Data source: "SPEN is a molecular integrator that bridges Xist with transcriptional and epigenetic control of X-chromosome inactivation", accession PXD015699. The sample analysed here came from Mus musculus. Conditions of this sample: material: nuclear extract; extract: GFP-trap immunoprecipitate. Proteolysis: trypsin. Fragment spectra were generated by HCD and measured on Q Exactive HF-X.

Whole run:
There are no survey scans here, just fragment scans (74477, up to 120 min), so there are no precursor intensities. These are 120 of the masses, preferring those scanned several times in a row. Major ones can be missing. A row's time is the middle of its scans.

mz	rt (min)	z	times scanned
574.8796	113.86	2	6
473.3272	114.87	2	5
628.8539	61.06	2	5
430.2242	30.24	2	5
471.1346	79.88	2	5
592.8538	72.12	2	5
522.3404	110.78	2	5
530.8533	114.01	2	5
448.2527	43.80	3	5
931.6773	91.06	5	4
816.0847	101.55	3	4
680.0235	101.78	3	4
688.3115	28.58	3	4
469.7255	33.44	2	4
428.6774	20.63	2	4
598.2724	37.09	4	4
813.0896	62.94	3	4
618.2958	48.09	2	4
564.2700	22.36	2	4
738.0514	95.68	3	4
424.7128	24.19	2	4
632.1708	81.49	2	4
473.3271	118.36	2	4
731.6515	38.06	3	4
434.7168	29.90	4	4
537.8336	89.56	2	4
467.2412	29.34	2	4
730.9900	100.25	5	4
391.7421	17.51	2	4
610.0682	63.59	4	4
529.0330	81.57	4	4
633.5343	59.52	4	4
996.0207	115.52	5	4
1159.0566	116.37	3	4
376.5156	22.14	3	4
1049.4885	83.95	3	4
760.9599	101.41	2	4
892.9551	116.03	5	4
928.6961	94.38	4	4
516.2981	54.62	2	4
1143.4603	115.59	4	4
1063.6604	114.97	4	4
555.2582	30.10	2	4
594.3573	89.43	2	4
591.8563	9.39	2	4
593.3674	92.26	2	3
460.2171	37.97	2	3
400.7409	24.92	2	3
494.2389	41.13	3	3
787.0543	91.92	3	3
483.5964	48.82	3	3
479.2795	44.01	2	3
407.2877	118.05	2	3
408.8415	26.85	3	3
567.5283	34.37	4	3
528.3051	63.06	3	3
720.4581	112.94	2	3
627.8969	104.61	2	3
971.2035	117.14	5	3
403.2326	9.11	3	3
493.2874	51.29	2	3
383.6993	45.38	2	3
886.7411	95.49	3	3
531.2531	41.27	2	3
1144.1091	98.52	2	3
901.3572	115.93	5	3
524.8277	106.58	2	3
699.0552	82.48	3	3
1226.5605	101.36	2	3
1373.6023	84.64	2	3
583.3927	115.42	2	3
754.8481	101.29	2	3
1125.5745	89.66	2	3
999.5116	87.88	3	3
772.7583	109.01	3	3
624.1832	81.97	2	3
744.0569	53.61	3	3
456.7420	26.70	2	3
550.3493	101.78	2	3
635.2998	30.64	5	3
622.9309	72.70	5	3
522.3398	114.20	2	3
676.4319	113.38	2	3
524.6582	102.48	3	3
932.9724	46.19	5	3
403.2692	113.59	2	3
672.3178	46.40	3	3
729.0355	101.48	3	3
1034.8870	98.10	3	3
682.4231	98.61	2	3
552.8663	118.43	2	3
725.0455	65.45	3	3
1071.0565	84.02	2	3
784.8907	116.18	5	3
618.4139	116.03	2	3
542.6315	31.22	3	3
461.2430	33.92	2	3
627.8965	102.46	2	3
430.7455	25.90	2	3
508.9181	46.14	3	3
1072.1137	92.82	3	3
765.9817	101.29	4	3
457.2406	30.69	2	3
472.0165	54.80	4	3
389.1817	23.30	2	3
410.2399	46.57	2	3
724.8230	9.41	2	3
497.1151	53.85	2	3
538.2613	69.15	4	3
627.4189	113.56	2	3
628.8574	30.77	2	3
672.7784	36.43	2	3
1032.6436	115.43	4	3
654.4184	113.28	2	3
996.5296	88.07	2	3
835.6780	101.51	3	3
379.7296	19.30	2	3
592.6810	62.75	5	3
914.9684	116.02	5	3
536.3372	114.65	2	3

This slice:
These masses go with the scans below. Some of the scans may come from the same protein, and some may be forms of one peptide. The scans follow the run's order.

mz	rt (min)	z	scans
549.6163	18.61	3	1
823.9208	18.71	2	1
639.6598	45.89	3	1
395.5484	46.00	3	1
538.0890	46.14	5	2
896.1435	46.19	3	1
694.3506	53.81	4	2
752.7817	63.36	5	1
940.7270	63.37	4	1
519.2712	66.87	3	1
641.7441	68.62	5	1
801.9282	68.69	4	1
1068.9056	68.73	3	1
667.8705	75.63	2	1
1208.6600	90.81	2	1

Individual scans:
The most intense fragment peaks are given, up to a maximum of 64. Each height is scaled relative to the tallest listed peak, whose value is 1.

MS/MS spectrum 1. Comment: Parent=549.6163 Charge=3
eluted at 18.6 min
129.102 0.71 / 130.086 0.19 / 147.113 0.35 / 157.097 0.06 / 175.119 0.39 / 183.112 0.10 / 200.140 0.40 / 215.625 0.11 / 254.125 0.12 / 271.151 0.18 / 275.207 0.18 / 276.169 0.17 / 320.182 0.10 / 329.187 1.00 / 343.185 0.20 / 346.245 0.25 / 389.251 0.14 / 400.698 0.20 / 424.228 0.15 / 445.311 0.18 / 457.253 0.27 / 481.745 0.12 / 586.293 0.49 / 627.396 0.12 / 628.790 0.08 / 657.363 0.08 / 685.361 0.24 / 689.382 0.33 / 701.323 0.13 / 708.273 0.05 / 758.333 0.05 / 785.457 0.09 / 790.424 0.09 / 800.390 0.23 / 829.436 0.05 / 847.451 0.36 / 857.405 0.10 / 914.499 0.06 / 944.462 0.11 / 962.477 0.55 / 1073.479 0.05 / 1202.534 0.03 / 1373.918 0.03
Call: RKGDEVDGTDEVAKK [0.99]
Source protein: Poly [ADP-ribose] polymerase (Parp1, Q921K2)
Annotation: {"147.113": "y(1)", "275.207": "y(2)", "346.245": "y(3)", "445.311": "y(4)", "689.382": "y(6)", "790.424": "y(7)", "847.451": "y(8)", "424.228": "y(8)++", "962.477": "y(9)", "481.745": "y(9)++", "457.253": "b(4)", "586.293": "b(5)", "685.361": "b(6)", "343.185": "b(6)++", "800.390": "b(7)", "400.698": "b(7)++", "857.405": "b(8)", "1073.479": "b(10)", "1202.534": "b(11)", "129.102": "y(1)-H2O", "130.086": "y(1)-NH3", "829.436": "y(8)-H2O", "944.462": "y(9)-H2O", "657.363": "a(6)", "200.140": "int(AK)"}

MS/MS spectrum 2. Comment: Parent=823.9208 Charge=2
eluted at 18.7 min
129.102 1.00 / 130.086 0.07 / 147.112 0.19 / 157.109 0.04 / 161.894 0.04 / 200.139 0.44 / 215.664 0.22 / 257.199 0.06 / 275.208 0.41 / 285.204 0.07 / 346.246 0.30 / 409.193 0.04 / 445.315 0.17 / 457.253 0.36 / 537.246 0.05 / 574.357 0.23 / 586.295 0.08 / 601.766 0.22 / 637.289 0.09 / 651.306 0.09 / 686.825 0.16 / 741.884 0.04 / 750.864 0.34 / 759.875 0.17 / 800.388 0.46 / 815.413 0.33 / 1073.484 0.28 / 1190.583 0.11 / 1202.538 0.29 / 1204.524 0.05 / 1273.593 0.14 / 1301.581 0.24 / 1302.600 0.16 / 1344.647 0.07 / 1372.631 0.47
Same neutral mass as scan 1, at another charge and at about the same time. Recurring here: that scan's b(5), b(7), b(10), b(11), y(1), y(2), y(3) and y(4).
Call: RKGDEVDGTDEVAKK [0.99]
Source protein: Poly [ADP-ribose] polymerase (Parp1, Q921K2)
Annotation: {"147.112": "y(1)", "275.208": "y(2)", "346.246": "y(3)", "445.315": "y(4)", "574.357": "y(5)", "1190.583": "y(11)", "285.204": "b(2)", "457.253": "b(4)", "586.295": "b(5)", "800.388": "b(7)", "1073.484": "b(10)", "537.246": "b(10)++", "1202.538": "b(11)", "601.766": "b(11)++", "1301.581": "b(12)", "651.306": "b(12)++", "1372.631": "b(13)", "686.825": "b(13)++", "750.864": "b(14)++", "129.102": "y(1)-H2O", "130.086": "y(1)-NH3", "257.199": "y(2)-H2O", "1344.647": "y(13)-H2O", "815.413": "prec-NH3++", "200.139": "int(AK)"}

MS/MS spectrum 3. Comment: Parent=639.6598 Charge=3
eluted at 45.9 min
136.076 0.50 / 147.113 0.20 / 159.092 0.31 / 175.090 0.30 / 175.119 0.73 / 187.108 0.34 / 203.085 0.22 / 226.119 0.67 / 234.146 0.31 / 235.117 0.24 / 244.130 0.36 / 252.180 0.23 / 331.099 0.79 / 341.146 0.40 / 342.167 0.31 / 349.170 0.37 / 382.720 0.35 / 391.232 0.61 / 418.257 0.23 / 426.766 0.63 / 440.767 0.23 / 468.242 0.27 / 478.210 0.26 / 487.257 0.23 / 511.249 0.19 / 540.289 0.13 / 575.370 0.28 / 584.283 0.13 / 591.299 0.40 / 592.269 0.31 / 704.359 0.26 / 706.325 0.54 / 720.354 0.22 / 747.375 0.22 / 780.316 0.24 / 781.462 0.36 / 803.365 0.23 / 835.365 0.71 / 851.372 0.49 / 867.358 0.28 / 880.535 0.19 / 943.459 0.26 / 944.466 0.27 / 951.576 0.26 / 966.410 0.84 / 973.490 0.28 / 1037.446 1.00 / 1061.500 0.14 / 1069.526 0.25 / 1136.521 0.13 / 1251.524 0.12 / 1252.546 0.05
Call: KIKAPQDVAMEDLEDKS [0.99]
Source protein: Uncharacterized protein C11orf98 homolog (Q9D937)
Annotation: {"234.146": "y(2)", "349.170": "y(3)", "175.090": "y(3)++", "478.210": "y(4)", "591.299": "y(5)", "706.325": "y(6)", "835.365": "y(7)", "966.410": "y(8)", "1037.446": "y(9)", "1136.521": "y(10)", "1251.524": "y(11)", "781.462": "b(7)", "391.232": "b(7)++", "880.535": "b(8)", "440.767": "b(8)++", "951.576": "b(9)", "382.720": "b(7)-NH3++", "341.146": "int(PQD)", "511.249": "int(PQDVA)"}

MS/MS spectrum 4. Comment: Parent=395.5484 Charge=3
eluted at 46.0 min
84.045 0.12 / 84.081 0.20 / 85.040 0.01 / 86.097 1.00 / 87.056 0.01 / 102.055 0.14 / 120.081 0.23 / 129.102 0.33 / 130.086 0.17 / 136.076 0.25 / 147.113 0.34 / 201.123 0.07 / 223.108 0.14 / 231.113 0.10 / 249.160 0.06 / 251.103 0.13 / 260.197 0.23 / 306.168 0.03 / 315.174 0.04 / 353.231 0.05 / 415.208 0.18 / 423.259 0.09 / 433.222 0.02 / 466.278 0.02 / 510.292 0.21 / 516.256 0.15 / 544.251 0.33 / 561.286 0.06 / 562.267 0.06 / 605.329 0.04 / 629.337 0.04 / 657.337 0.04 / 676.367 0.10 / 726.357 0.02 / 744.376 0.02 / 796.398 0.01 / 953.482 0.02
Call: EFREISYLK [0.99]
Source protein: Poly [ADP-ribose] polymerase (Parp1, Q921K2)
Annotation: {"147.113": "y(1)", "260.197": "y(2)", "423.259": "y(3)", "510.292": "y(4)", "433.222": "b(3)", "562.267": "b(4)", "129.102": "y(1)-H2O", "130.086": "y(1)-NH3", "415.208": "b(3)-H2O", "544.251": "b(4)-H2O", "657.337": "b(5)-H2O", "102.055": "a(1)", "201.123": "int(IS)", "223.108": "int(SY-CO)", "251.103": "int(SY)", "84.045": "immonium E-H2O", "84.081": "immonium K-NH3", "86.097": "immonium L/I", "120.081": "immonium F", "136.076": "immonium Y"}

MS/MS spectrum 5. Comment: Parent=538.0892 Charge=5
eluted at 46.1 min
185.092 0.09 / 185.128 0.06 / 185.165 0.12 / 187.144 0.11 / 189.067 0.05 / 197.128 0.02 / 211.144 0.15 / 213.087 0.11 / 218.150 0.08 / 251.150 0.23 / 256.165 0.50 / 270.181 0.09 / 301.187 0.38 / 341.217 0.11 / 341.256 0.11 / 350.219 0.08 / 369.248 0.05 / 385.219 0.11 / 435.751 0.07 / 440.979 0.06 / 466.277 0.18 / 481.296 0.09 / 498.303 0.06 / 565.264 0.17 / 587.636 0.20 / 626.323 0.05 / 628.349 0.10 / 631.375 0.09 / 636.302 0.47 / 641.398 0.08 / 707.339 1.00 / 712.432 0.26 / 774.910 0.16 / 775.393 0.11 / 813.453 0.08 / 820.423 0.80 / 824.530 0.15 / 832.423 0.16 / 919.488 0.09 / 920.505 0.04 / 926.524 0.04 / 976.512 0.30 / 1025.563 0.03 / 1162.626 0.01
Call: LTLKGGAAVDPDSGLEHSAHVLEKGGK [0.90]
Source protein: Poly [ADP-ribose] polymerase (Parp1, Q921K2)
Annotation: {"631.375": "y(6)", "1025.563": "y(10)", "1162.626": "y(11)", "774.910": "y(15)++", "832.423": "y(16)++", "587.636": "y(17)+++", "641.398": "b(7)", "712.432": "b(8)", "926.524": "b(10)", "197.128": "b(2)-H2O", "187.144": "a(2)"}
Apparently also in the isolation window: VGVLAASMEAK (2+, m/z 538.29): y(2) 218.150, b(3) 256.165, b(4) 369.248, y(5) 565.264, y(6) 636.302, y(7) 707.339, y(8) 820.423, y(9) 919.488, y(10) 976.512

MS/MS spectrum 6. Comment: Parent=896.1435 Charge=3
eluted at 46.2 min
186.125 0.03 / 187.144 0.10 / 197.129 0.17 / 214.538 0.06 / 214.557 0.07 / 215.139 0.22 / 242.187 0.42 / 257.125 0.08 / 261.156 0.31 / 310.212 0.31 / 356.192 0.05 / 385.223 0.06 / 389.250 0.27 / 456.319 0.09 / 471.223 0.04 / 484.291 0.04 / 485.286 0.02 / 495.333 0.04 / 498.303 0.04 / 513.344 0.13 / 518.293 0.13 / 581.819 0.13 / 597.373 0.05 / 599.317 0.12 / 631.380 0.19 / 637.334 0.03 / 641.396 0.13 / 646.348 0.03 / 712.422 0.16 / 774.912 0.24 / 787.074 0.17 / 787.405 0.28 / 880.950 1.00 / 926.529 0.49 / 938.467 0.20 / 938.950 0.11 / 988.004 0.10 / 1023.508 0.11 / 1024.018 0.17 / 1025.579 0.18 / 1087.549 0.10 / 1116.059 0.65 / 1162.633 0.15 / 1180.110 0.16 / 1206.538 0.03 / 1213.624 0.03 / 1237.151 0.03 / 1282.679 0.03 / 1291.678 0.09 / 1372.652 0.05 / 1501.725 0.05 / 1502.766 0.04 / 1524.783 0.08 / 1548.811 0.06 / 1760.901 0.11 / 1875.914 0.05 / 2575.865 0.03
The same neutral mass as scan 5, in a different charge state and at about the same time. The peaks in common include scan 5's b(7), b(8), b(10), y(6), y(10), y(11) and y(15)++.
Call: LTLKGGAAVDPDSGLEHSAHVLEKGGK [0.99]
Source protein: Poly [ADP-ribose] polymerase (Parp1, Q921K2)
Annotation: {"261.156": "y(3)", "389.250": "y(4)", "518.293": "y(5)", "631.380": "y(6)", "1025.579": "y(10)", "1162.633": "y(11)", "581.819": "y(11)++", "1291.678": "y(12)", "646.348": "y(12)++", "1548.811": "y(15)", "774.912": "y(15)++", "1760.901": "y(17)", "880.950": "y(17)++", "1875.914": "y(18)", "938.467": "y(18)++", "988.004": "y(19)++", "1023.508": "y(20)++", "1087.549": "y(22)++", "1116.059": "y(23)++", "1180.110": "y(24)++", "787.074": "y(24)+++", "215.139": "b(2)", "456.319": "b(4)", "513.344": "b(5)", "641.396": "b(7)", "712.422": "b(8)", "926.529": "b(10)", "1282.679": "b(14)", "1524.783": "b(16)", "1213.624": "b(24)++", "186.125": "y(2)-H2O", "637.334": "y(12)-H2O++", "197.129": "b(2)-H2O", "310.212": "b(3)-H2O", "495.333": "b(5)-H2O", "187.144": "a(2)", "242.187": "int(LK)", "257.125": "int(GGAA)", "787.405": "y(24)+++ iso1", "1024.018": "y(20)++ iso1"}

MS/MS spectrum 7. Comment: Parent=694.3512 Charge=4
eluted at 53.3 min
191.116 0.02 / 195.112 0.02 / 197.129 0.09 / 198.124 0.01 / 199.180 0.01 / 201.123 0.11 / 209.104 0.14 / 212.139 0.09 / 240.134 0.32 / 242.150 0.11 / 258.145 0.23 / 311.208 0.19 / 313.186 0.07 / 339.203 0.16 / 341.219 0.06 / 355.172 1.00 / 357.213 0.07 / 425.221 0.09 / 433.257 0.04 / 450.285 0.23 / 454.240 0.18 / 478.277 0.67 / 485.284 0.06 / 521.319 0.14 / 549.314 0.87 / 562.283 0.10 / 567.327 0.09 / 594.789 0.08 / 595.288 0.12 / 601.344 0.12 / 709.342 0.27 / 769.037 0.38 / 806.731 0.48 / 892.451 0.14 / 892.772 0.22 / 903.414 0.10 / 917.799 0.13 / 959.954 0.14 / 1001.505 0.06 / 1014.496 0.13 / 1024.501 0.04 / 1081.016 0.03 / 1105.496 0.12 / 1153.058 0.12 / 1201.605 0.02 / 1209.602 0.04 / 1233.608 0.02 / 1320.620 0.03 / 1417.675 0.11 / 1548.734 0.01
Call: VGTVIGSNKLEQMPSKEDAVEHFMK [0.99]
Source protein: Poly [ADP-ribose] polymerase (Parp1, Q921K2)
Annotation: {"425.221": "y(3)", "562.283": "y(4)", "1105.496": "y(9)", "1320.620": "y(11)", "1417.675": "y(12)", "709.342": "y(12)++", "1548.734": "y(13)", "903.414": "y(15)++", "959.954": "y(16)++", "1081.016": "y(18)++", "1153.058": "y(20)++", "769.037": "y(20)+++", "1209.602": "y(21)++", "806.731": "y(21)+++", "892.451": "y(24)+++", "258.145": "b(3)", "357.213": "b(4)", "485.284": "b(10)++", "240.134": "b(3)-H2O", "339.203": "b(4)-H2O", "313.186": "int(PSK)"}

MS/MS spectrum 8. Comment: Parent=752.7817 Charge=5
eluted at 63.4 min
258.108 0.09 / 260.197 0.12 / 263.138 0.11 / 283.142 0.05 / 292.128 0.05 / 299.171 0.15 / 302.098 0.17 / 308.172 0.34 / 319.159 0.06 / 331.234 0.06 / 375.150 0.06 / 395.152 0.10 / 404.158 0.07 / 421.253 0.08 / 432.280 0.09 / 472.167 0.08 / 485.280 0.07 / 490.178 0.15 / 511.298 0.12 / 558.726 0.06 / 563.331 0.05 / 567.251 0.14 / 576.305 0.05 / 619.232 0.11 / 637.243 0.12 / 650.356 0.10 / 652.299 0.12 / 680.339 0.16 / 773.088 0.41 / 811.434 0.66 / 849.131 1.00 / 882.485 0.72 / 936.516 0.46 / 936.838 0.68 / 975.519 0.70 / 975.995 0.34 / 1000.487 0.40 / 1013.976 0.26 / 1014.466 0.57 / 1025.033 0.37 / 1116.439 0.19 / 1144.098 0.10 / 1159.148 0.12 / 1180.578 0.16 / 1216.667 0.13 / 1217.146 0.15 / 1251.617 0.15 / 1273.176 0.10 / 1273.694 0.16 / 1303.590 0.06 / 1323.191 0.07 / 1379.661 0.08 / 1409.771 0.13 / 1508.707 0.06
Call: TSADDFSTQYVLDGSGHILSQKPSHLGQGTTVTALK [0.90]
Source protein: PMS1 homolog 1, mismatch repair system component (Pms1, Q8K119)
Annotation: {"260.197": "y(2)", "331.234": "y(3)", "432.280": "y(4)", "1409.771": "y(14)", "1159.148": "y(23)++", "773.088": "y(23)+++", "1216.667": "y(24)++", "811.434": "y(24)+++", "1273.176": "y(25)++", "849.131": "y(25)+++", "936.516": "y(27)+++", "375.150": "b(4)", "490.178": "b(5)", "637.243": "b(6)", "1116.439": "b(10)", "472.167": "b(5)-H2O", "619.232": "b(6)-H2O", "299.171": "int(LGQ)", "302.098": "int(ADD)", "308.172": "int(GHI)", "421.253": "int(GHIL)"}

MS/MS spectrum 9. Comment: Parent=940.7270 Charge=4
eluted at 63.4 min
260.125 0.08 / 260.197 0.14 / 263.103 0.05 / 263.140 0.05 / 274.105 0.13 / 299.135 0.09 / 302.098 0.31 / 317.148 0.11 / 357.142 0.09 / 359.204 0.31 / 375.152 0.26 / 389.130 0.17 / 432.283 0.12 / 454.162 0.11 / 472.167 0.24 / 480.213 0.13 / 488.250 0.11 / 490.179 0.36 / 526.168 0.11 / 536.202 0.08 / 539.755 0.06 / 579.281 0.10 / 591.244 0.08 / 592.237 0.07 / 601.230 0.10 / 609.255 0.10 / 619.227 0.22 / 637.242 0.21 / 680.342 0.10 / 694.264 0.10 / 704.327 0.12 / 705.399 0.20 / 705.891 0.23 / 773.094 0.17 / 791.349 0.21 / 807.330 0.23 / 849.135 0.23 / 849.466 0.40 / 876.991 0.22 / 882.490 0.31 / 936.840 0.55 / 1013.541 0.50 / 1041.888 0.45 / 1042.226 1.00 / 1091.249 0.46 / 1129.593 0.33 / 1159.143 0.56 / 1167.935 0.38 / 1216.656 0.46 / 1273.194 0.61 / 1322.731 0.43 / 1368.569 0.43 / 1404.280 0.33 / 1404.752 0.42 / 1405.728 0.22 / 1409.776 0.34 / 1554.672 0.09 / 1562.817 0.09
The same neutral mass as scan 8, in a different charge state and at about the same time. Shared peaks include that scan's y(2), y(4), y(14), y(23)++, y(23)+++, y(24)++, y(25)++ and y(25)+++.
Call: TSADDFSTQYVLDGSGHILSQKPSHLGQGTTVTALK [0.90]
Source protein: PMS1 homolog 1, mismatch repair system component (Pms1, Q8K119)
Annotation: {"260.197": "y(2)", "432.283": "y(4)", "1409.776": "y(14)", "705.399": "y(14)++", "876.991": "y(17)++", "1159.143": "y(23)++", "773.094": "y(23)+++", "1216.656": "y(24)++", "1273.194": "y(25)++", "849.135": "y(25)+++", "1322.731": "y(26)++", "1404.280": "y(27)++", "1041.888": "y(30)+++", "260.125": "b(3)", "375.152": "b(4)", "490.179": "b(5)", "637.242": "b(6)", "357.142": "b(4)-H2O", "472.167": "b(5)-H2O", "807.330": "b(8)-H2O", "609.255": "a(6)", "263.103": "int(DF)", "263.140": "int(YV)", "274.105": "int(SAD)", "299.135": "int(STQ-H2O)", "302.098": "int(ADD)", "317.148": "int(STQ)", "389.130": "int(SADD)", "480.213": "int(STQY)", "849.466": "y(25)+++ iso1", "1042.226": "y(30)+++ iso1"}

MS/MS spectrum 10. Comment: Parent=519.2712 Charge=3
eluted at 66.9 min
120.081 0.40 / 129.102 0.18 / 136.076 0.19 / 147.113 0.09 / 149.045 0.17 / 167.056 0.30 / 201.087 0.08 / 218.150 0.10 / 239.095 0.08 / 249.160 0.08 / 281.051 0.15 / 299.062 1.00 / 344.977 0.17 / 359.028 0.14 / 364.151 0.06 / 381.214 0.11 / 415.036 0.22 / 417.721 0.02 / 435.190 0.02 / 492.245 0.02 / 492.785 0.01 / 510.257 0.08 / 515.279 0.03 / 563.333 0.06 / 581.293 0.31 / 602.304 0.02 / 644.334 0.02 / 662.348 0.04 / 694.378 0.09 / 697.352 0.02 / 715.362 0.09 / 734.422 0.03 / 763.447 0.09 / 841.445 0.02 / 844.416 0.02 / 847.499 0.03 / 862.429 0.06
Call: AEKTLGDFLAEYAK [0.99]
Source protein: Poly [ADP-ribose] polymerase (Parp1, Q921K2)
Annotation: {"147.113": "y(1)", "218.150": "y(2)", "381.214": "y(3)", "510.257": "y(4)", "581.293": "y(5)", "694.378": "y(6)", "841.445": "y(7)", "201.087": "b(2)", "715.362": "b(7)", "862.429": "b(8)", "129.102": "y(1)-H2O", "492.245": "y(4)-H2O", "697.352": "b(7)-H2O", "844.416": "b(8)-H2O", "364.151": "int(AEY)", "435.190": "int(AEYA)", "120.081": "immonium F", "136.076": "immonium Y"}

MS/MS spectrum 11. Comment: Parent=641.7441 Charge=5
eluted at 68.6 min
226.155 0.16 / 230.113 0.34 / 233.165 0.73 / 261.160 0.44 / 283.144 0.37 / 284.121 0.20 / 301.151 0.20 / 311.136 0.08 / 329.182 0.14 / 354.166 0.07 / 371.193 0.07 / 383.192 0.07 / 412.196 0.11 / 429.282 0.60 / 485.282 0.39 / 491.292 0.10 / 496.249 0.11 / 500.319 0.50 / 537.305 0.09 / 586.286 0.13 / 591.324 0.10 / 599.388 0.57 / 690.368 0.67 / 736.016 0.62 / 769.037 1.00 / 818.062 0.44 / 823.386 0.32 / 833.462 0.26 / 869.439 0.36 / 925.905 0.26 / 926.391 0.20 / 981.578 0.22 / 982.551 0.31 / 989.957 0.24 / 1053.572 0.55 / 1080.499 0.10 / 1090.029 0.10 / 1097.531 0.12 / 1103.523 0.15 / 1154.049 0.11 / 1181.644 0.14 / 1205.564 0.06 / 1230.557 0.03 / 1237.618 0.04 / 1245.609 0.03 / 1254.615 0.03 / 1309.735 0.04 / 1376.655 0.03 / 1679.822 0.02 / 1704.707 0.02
Call: SLQELLSAHSLSSWGAEVKAEPGEVVAPKGK [0.90]
Source protein: Poly [ADP-ribose] polymerase (Parp1, Q921K2)
Annotation: {"429.282": "y(4)", "500.319": "y(5)", "599.388": "y(6)", "981.578": "y(10)", "491.292": "y(10)++", "1181.644": "y(12)", "591.324": "y(12)++", "1309.735": "y(13)", "833.462": "y(17)++", "329.182": "b(3)", "869.439": "b(25)+++", "1245.609": "b(24)-NH3++", "371.193": "int(LQE)", "383.192": "int(PGEV)"}

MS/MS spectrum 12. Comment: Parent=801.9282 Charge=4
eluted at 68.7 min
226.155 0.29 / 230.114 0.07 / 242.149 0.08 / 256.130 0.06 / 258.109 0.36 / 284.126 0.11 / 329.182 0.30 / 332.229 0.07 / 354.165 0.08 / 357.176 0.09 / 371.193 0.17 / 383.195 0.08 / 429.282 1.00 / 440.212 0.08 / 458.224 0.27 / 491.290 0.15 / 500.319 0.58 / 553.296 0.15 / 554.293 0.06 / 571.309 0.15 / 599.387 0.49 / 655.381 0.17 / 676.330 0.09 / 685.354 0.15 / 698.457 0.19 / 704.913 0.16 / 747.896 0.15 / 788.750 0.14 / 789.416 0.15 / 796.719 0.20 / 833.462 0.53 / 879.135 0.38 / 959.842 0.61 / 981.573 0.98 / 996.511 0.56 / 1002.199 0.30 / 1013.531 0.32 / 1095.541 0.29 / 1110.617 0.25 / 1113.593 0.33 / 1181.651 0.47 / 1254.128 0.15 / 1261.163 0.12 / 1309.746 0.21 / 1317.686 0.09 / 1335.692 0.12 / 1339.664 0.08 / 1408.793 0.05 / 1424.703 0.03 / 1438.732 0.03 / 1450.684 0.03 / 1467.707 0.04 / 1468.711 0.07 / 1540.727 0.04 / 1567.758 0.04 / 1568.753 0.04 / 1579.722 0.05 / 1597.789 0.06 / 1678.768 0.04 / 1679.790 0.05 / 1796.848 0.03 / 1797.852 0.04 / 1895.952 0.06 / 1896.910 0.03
Same neutral mass as scan 11, in a different charge state and at about the same time. Recurring here: that scan's y(4), y(5), y(6), y(10), y(10)++, y(12), y(13) and y(17)++.
Call: SLQELLSAHSLSSWGAEVKAEPGEVVAPKGK [0.99]
Source protein: Poly [ADP-ribose] polymerase (Parp1, Q921K2)
Annotation: {"332.229": "y(3)", "429.282": "y(4)", "500.319": "y(5)", "599.387": "y(6)", "698.457": "y(7)", "981.573": "y(10)", "491.290": "y(10)++", "1110.617": "y(11)", "1181.651": "y(12)", "1309.746": "y(13)", "655.381": "y(13)++", "704.913": "y(14)++", "833.462": "y(17)++", "1013.531": "y(20)++", "1113.593": "y(22)++", "1261.163": "y(25)++", "1002.199": "y(29)+++", "329.182": "b(3)", "458.224": "b(4)", "571.309": "b(5)", "1895.952": "b(18)", "1254.128": "b(24)++", "242.149": "y(5)-NH3++", "440.212": "b(4)-H2O", "553.296": "b(5)-H2O", "1335.692": "b(13)-H2O", "226.155": "int(PK)", "230.114": "int(QE-CO)", "258.109": "int(QE)", "284.126": "int(EPG)", "357.176": "int(GAEV)", "371.193": "int(LQE)", "383.195": "int(PGEV)"}

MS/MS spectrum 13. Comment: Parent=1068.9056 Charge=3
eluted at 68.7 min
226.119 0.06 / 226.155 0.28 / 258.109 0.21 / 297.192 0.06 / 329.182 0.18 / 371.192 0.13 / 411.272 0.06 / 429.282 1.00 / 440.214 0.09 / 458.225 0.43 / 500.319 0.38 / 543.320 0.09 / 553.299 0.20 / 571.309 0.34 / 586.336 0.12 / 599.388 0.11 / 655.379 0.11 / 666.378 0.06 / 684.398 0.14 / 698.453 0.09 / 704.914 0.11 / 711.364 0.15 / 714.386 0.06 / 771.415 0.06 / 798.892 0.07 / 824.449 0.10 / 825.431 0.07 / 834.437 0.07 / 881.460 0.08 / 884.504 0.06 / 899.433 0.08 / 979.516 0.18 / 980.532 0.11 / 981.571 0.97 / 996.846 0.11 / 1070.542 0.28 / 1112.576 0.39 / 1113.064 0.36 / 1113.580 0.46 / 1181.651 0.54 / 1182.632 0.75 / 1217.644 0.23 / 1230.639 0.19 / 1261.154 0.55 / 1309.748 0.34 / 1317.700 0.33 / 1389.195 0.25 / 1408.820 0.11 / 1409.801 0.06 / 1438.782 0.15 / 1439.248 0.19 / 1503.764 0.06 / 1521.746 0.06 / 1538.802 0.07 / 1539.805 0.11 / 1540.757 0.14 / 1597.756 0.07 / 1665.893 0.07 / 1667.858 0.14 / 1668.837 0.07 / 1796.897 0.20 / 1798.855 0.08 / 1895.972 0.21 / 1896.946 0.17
Same neutral mass as scan 11, in a different charge state and at about the same time. The peaks in common include scan 11's b(3), y(4), y(5), y(6), y(10), y(12) and y(13).
Call: SLQELLSAHSLSSWGAEVKAEPGEVVAPKGK [0.99]
Source protein: Poly [ADP-ribose] polymerase (Parp1, Q921K2)
Annotation: {"429.282": "y(4)", "500.319": "y(5)", "599.388": "y(6)", "698.453": "y(7)", "884.504": "y(9)", "981.571": "y(10)", "1181.651": "y(12)", "1309.748": "y(13)", "655.379": "y(13)++", "1408.820": "y(14)", "704.914": "y(14)++", "1665.893": "y(17)", "1113.580": "y(22)++", "1217.644": "y(24)++", "1261.154": "y(25)++", "1317.700": "y(26)++", "1438.782": "y(28)++", "329.182": "b(3)", "458.225": "b(4)", "571.309": "b(5)", "684.398": "b(6)", "771.415": "b(7)", "979.516": "b(9)", "1539.805": "b(14)", "798.892": "b(15)++", "1667.858": "b(16)", "834.437": "b(16)++", "1796.897": "b(17)", "1895.972": "b(18)", "1112.576": "b(21)++", "411.272": "y(4)-H2O", "440.214": "b(4)-H2O", "553.299": "b(5)-H2O", "666.378": "b(6)-H2O", "824.449": "b(8)-H2O", "825.431": "b(8)-NH3", "1521.746": "b(14)-H2O", "226.155": "int(PK)", "258.109": "int(QE)", "297.192": "int(APK)", "371.192": "int(LQE)"}

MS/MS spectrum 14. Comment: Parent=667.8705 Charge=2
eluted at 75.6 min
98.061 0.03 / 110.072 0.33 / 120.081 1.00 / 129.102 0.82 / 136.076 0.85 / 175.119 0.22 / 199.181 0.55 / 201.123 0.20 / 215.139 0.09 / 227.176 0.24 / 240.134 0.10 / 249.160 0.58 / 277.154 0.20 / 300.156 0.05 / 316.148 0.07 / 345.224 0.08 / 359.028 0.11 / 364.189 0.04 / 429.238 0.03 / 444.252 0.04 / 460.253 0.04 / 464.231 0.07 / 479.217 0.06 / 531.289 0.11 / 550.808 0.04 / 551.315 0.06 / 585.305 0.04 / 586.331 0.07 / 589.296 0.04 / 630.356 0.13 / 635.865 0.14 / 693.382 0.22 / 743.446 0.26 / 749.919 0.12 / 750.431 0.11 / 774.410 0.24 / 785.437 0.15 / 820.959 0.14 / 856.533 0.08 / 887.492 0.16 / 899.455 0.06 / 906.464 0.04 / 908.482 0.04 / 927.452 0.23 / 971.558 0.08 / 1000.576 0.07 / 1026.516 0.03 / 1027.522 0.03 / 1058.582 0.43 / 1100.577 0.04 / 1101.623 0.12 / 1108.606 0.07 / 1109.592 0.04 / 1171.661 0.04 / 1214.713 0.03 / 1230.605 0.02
Call: YLSDILVNEIR [0.99]
Source protein: Mcf.2 transforming sequence (Mcf2, Q8BLE2)
Annotation: {"175.119": "y(1)", "531.289": "y(4)", "630.356": "y(5)", "743.446": "y(6)", "856.533": "y(7)", "971.558": "y(8)", "1058.582": "y(9)", "1171.661": "y(10)", "586.331": "y(10)++", "277.154": "b(2)", "364.189": "b(3)", "479.217": "b(4)", "249.160": "a(2)", "316.148": "int(LSD)", "429.238": "int(LSDI)", "136.076": "immonium Y"}

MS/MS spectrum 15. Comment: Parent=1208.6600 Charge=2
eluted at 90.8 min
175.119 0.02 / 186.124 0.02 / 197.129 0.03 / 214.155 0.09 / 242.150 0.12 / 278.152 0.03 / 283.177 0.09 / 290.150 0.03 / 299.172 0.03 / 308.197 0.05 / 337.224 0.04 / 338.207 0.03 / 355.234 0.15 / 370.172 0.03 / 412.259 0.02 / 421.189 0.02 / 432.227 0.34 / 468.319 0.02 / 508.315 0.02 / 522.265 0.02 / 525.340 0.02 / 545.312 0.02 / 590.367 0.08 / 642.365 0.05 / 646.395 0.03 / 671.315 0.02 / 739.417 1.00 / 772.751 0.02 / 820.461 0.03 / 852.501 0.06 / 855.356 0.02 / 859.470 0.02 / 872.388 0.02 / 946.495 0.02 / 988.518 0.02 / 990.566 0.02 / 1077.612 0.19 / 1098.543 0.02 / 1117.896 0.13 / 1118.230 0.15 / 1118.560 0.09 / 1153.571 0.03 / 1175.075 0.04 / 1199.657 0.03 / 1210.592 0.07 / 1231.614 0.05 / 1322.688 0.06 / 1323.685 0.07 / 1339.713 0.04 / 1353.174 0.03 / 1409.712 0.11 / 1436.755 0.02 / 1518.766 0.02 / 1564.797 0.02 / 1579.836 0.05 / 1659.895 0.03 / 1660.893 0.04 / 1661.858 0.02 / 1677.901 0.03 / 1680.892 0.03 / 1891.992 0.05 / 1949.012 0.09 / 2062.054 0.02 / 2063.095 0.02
Call: QILLGPNTGLSGGMPGALPPLPGKM [0.99]
Source protein: Mitochondrial import receptor subunit TOM22 homolog (Tomm22, Q9CPQ3)
Annotation: {"278.152": "y(2)", "432.227": "y(4)", "545.312": "y(5)", "642.365": "y(6)", "739.417": "y(7)", "852.501": "y(8)", "1077.612": "y(11)", "1322.688": "y(14)", "1579.836": "y(17)", "1680.892": "y(18)", "1891.992": "y(20)", "946.495": "y(20)++", "1949.012": "y(21)", "242.150": "b(2)", "355.234": "b(3)", "468.319": "b(4)", "525.340": "b(5)", "1339.713": "b(14)", "1436.755": "b(15)", "1677.901": "b(18)", "337.224": "b(3)-H2O", "338.207": "b(3)-NH3", "508.315": "b(5)-NH3", "820.461": "b(8)-NH3", "990.566": "b(10)-NH3", "1659.895": "b(18)-H2O", "214.155": "a(2)", "1199.657": "prec-H2O++", "186.124": "int(GK)", "283.177": "int(PGK)", "308.197": "int(LPP)", "370.172": "int(GPNT)", "590.367": "int(PPLPGK)", "1323.685": "y(14) iso1", "1660.893": "b(18)-H2O iso1"}

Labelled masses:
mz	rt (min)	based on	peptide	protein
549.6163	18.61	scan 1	RKGDEVDGTDEVAKK	Parp1
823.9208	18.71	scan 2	RKGDEVDGTDEVAKK	Parp1
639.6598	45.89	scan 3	KIKAPQDVAMEDLEDKS	Uncharacterized protein C11orf98 homolog (Q9D937)
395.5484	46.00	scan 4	EFREISYLK	Parp1
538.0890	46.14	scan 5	LTLKGGAAVDPDSGLEHSAHVLEKGGK	Parp1
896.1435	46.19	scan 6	LTLKGGAAVDPDSGLEHSAHVLEKGGK	Parp1
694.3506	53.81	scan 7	VGTVIGSNKLEQMPSKEDAVEHFMK	Parp1
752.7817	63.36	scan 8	TSADDFSTQYVLDGSGHILSQKPSHLGQGTTVTALK	Pms1
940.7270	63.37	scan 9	TSADDFSTQYVLDGSGHILSQKPSHLGQGTTVTALK	Pms1
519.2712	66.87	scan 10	AEKTLGDFLAEYAK	Parp1
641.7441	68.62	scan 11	SLQELLSAHSLSSWGAEVKAEPGEVVAPKGK	Parp1
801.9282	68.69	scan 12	SLQELLSAHSLSSWGAEVKAEPGEVVAPKGK	Parp1
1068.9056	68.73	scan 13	SLQELLSAHSLSSWGAEVKAEPGEVVAPKGK	Parp1
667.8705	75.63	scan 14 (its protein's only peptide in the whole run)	YLSDILVNEIR	Mcf2 (rests on one peptide)
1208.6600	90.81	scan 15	QILLGPNTGLSGGMPGALPPLPGKM	Tomm22

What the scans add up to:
- Scans 1, 2, 4, 5, 6, 7, 10, 11, 12 and 13: 6 peptides of Poly [ADP-ribose] polymerase (Parp1, Q921K2). These scans cover residues 106-119, 208-222, 339-347, 469-499, 525-551 and 592-616 of its 1014 residues.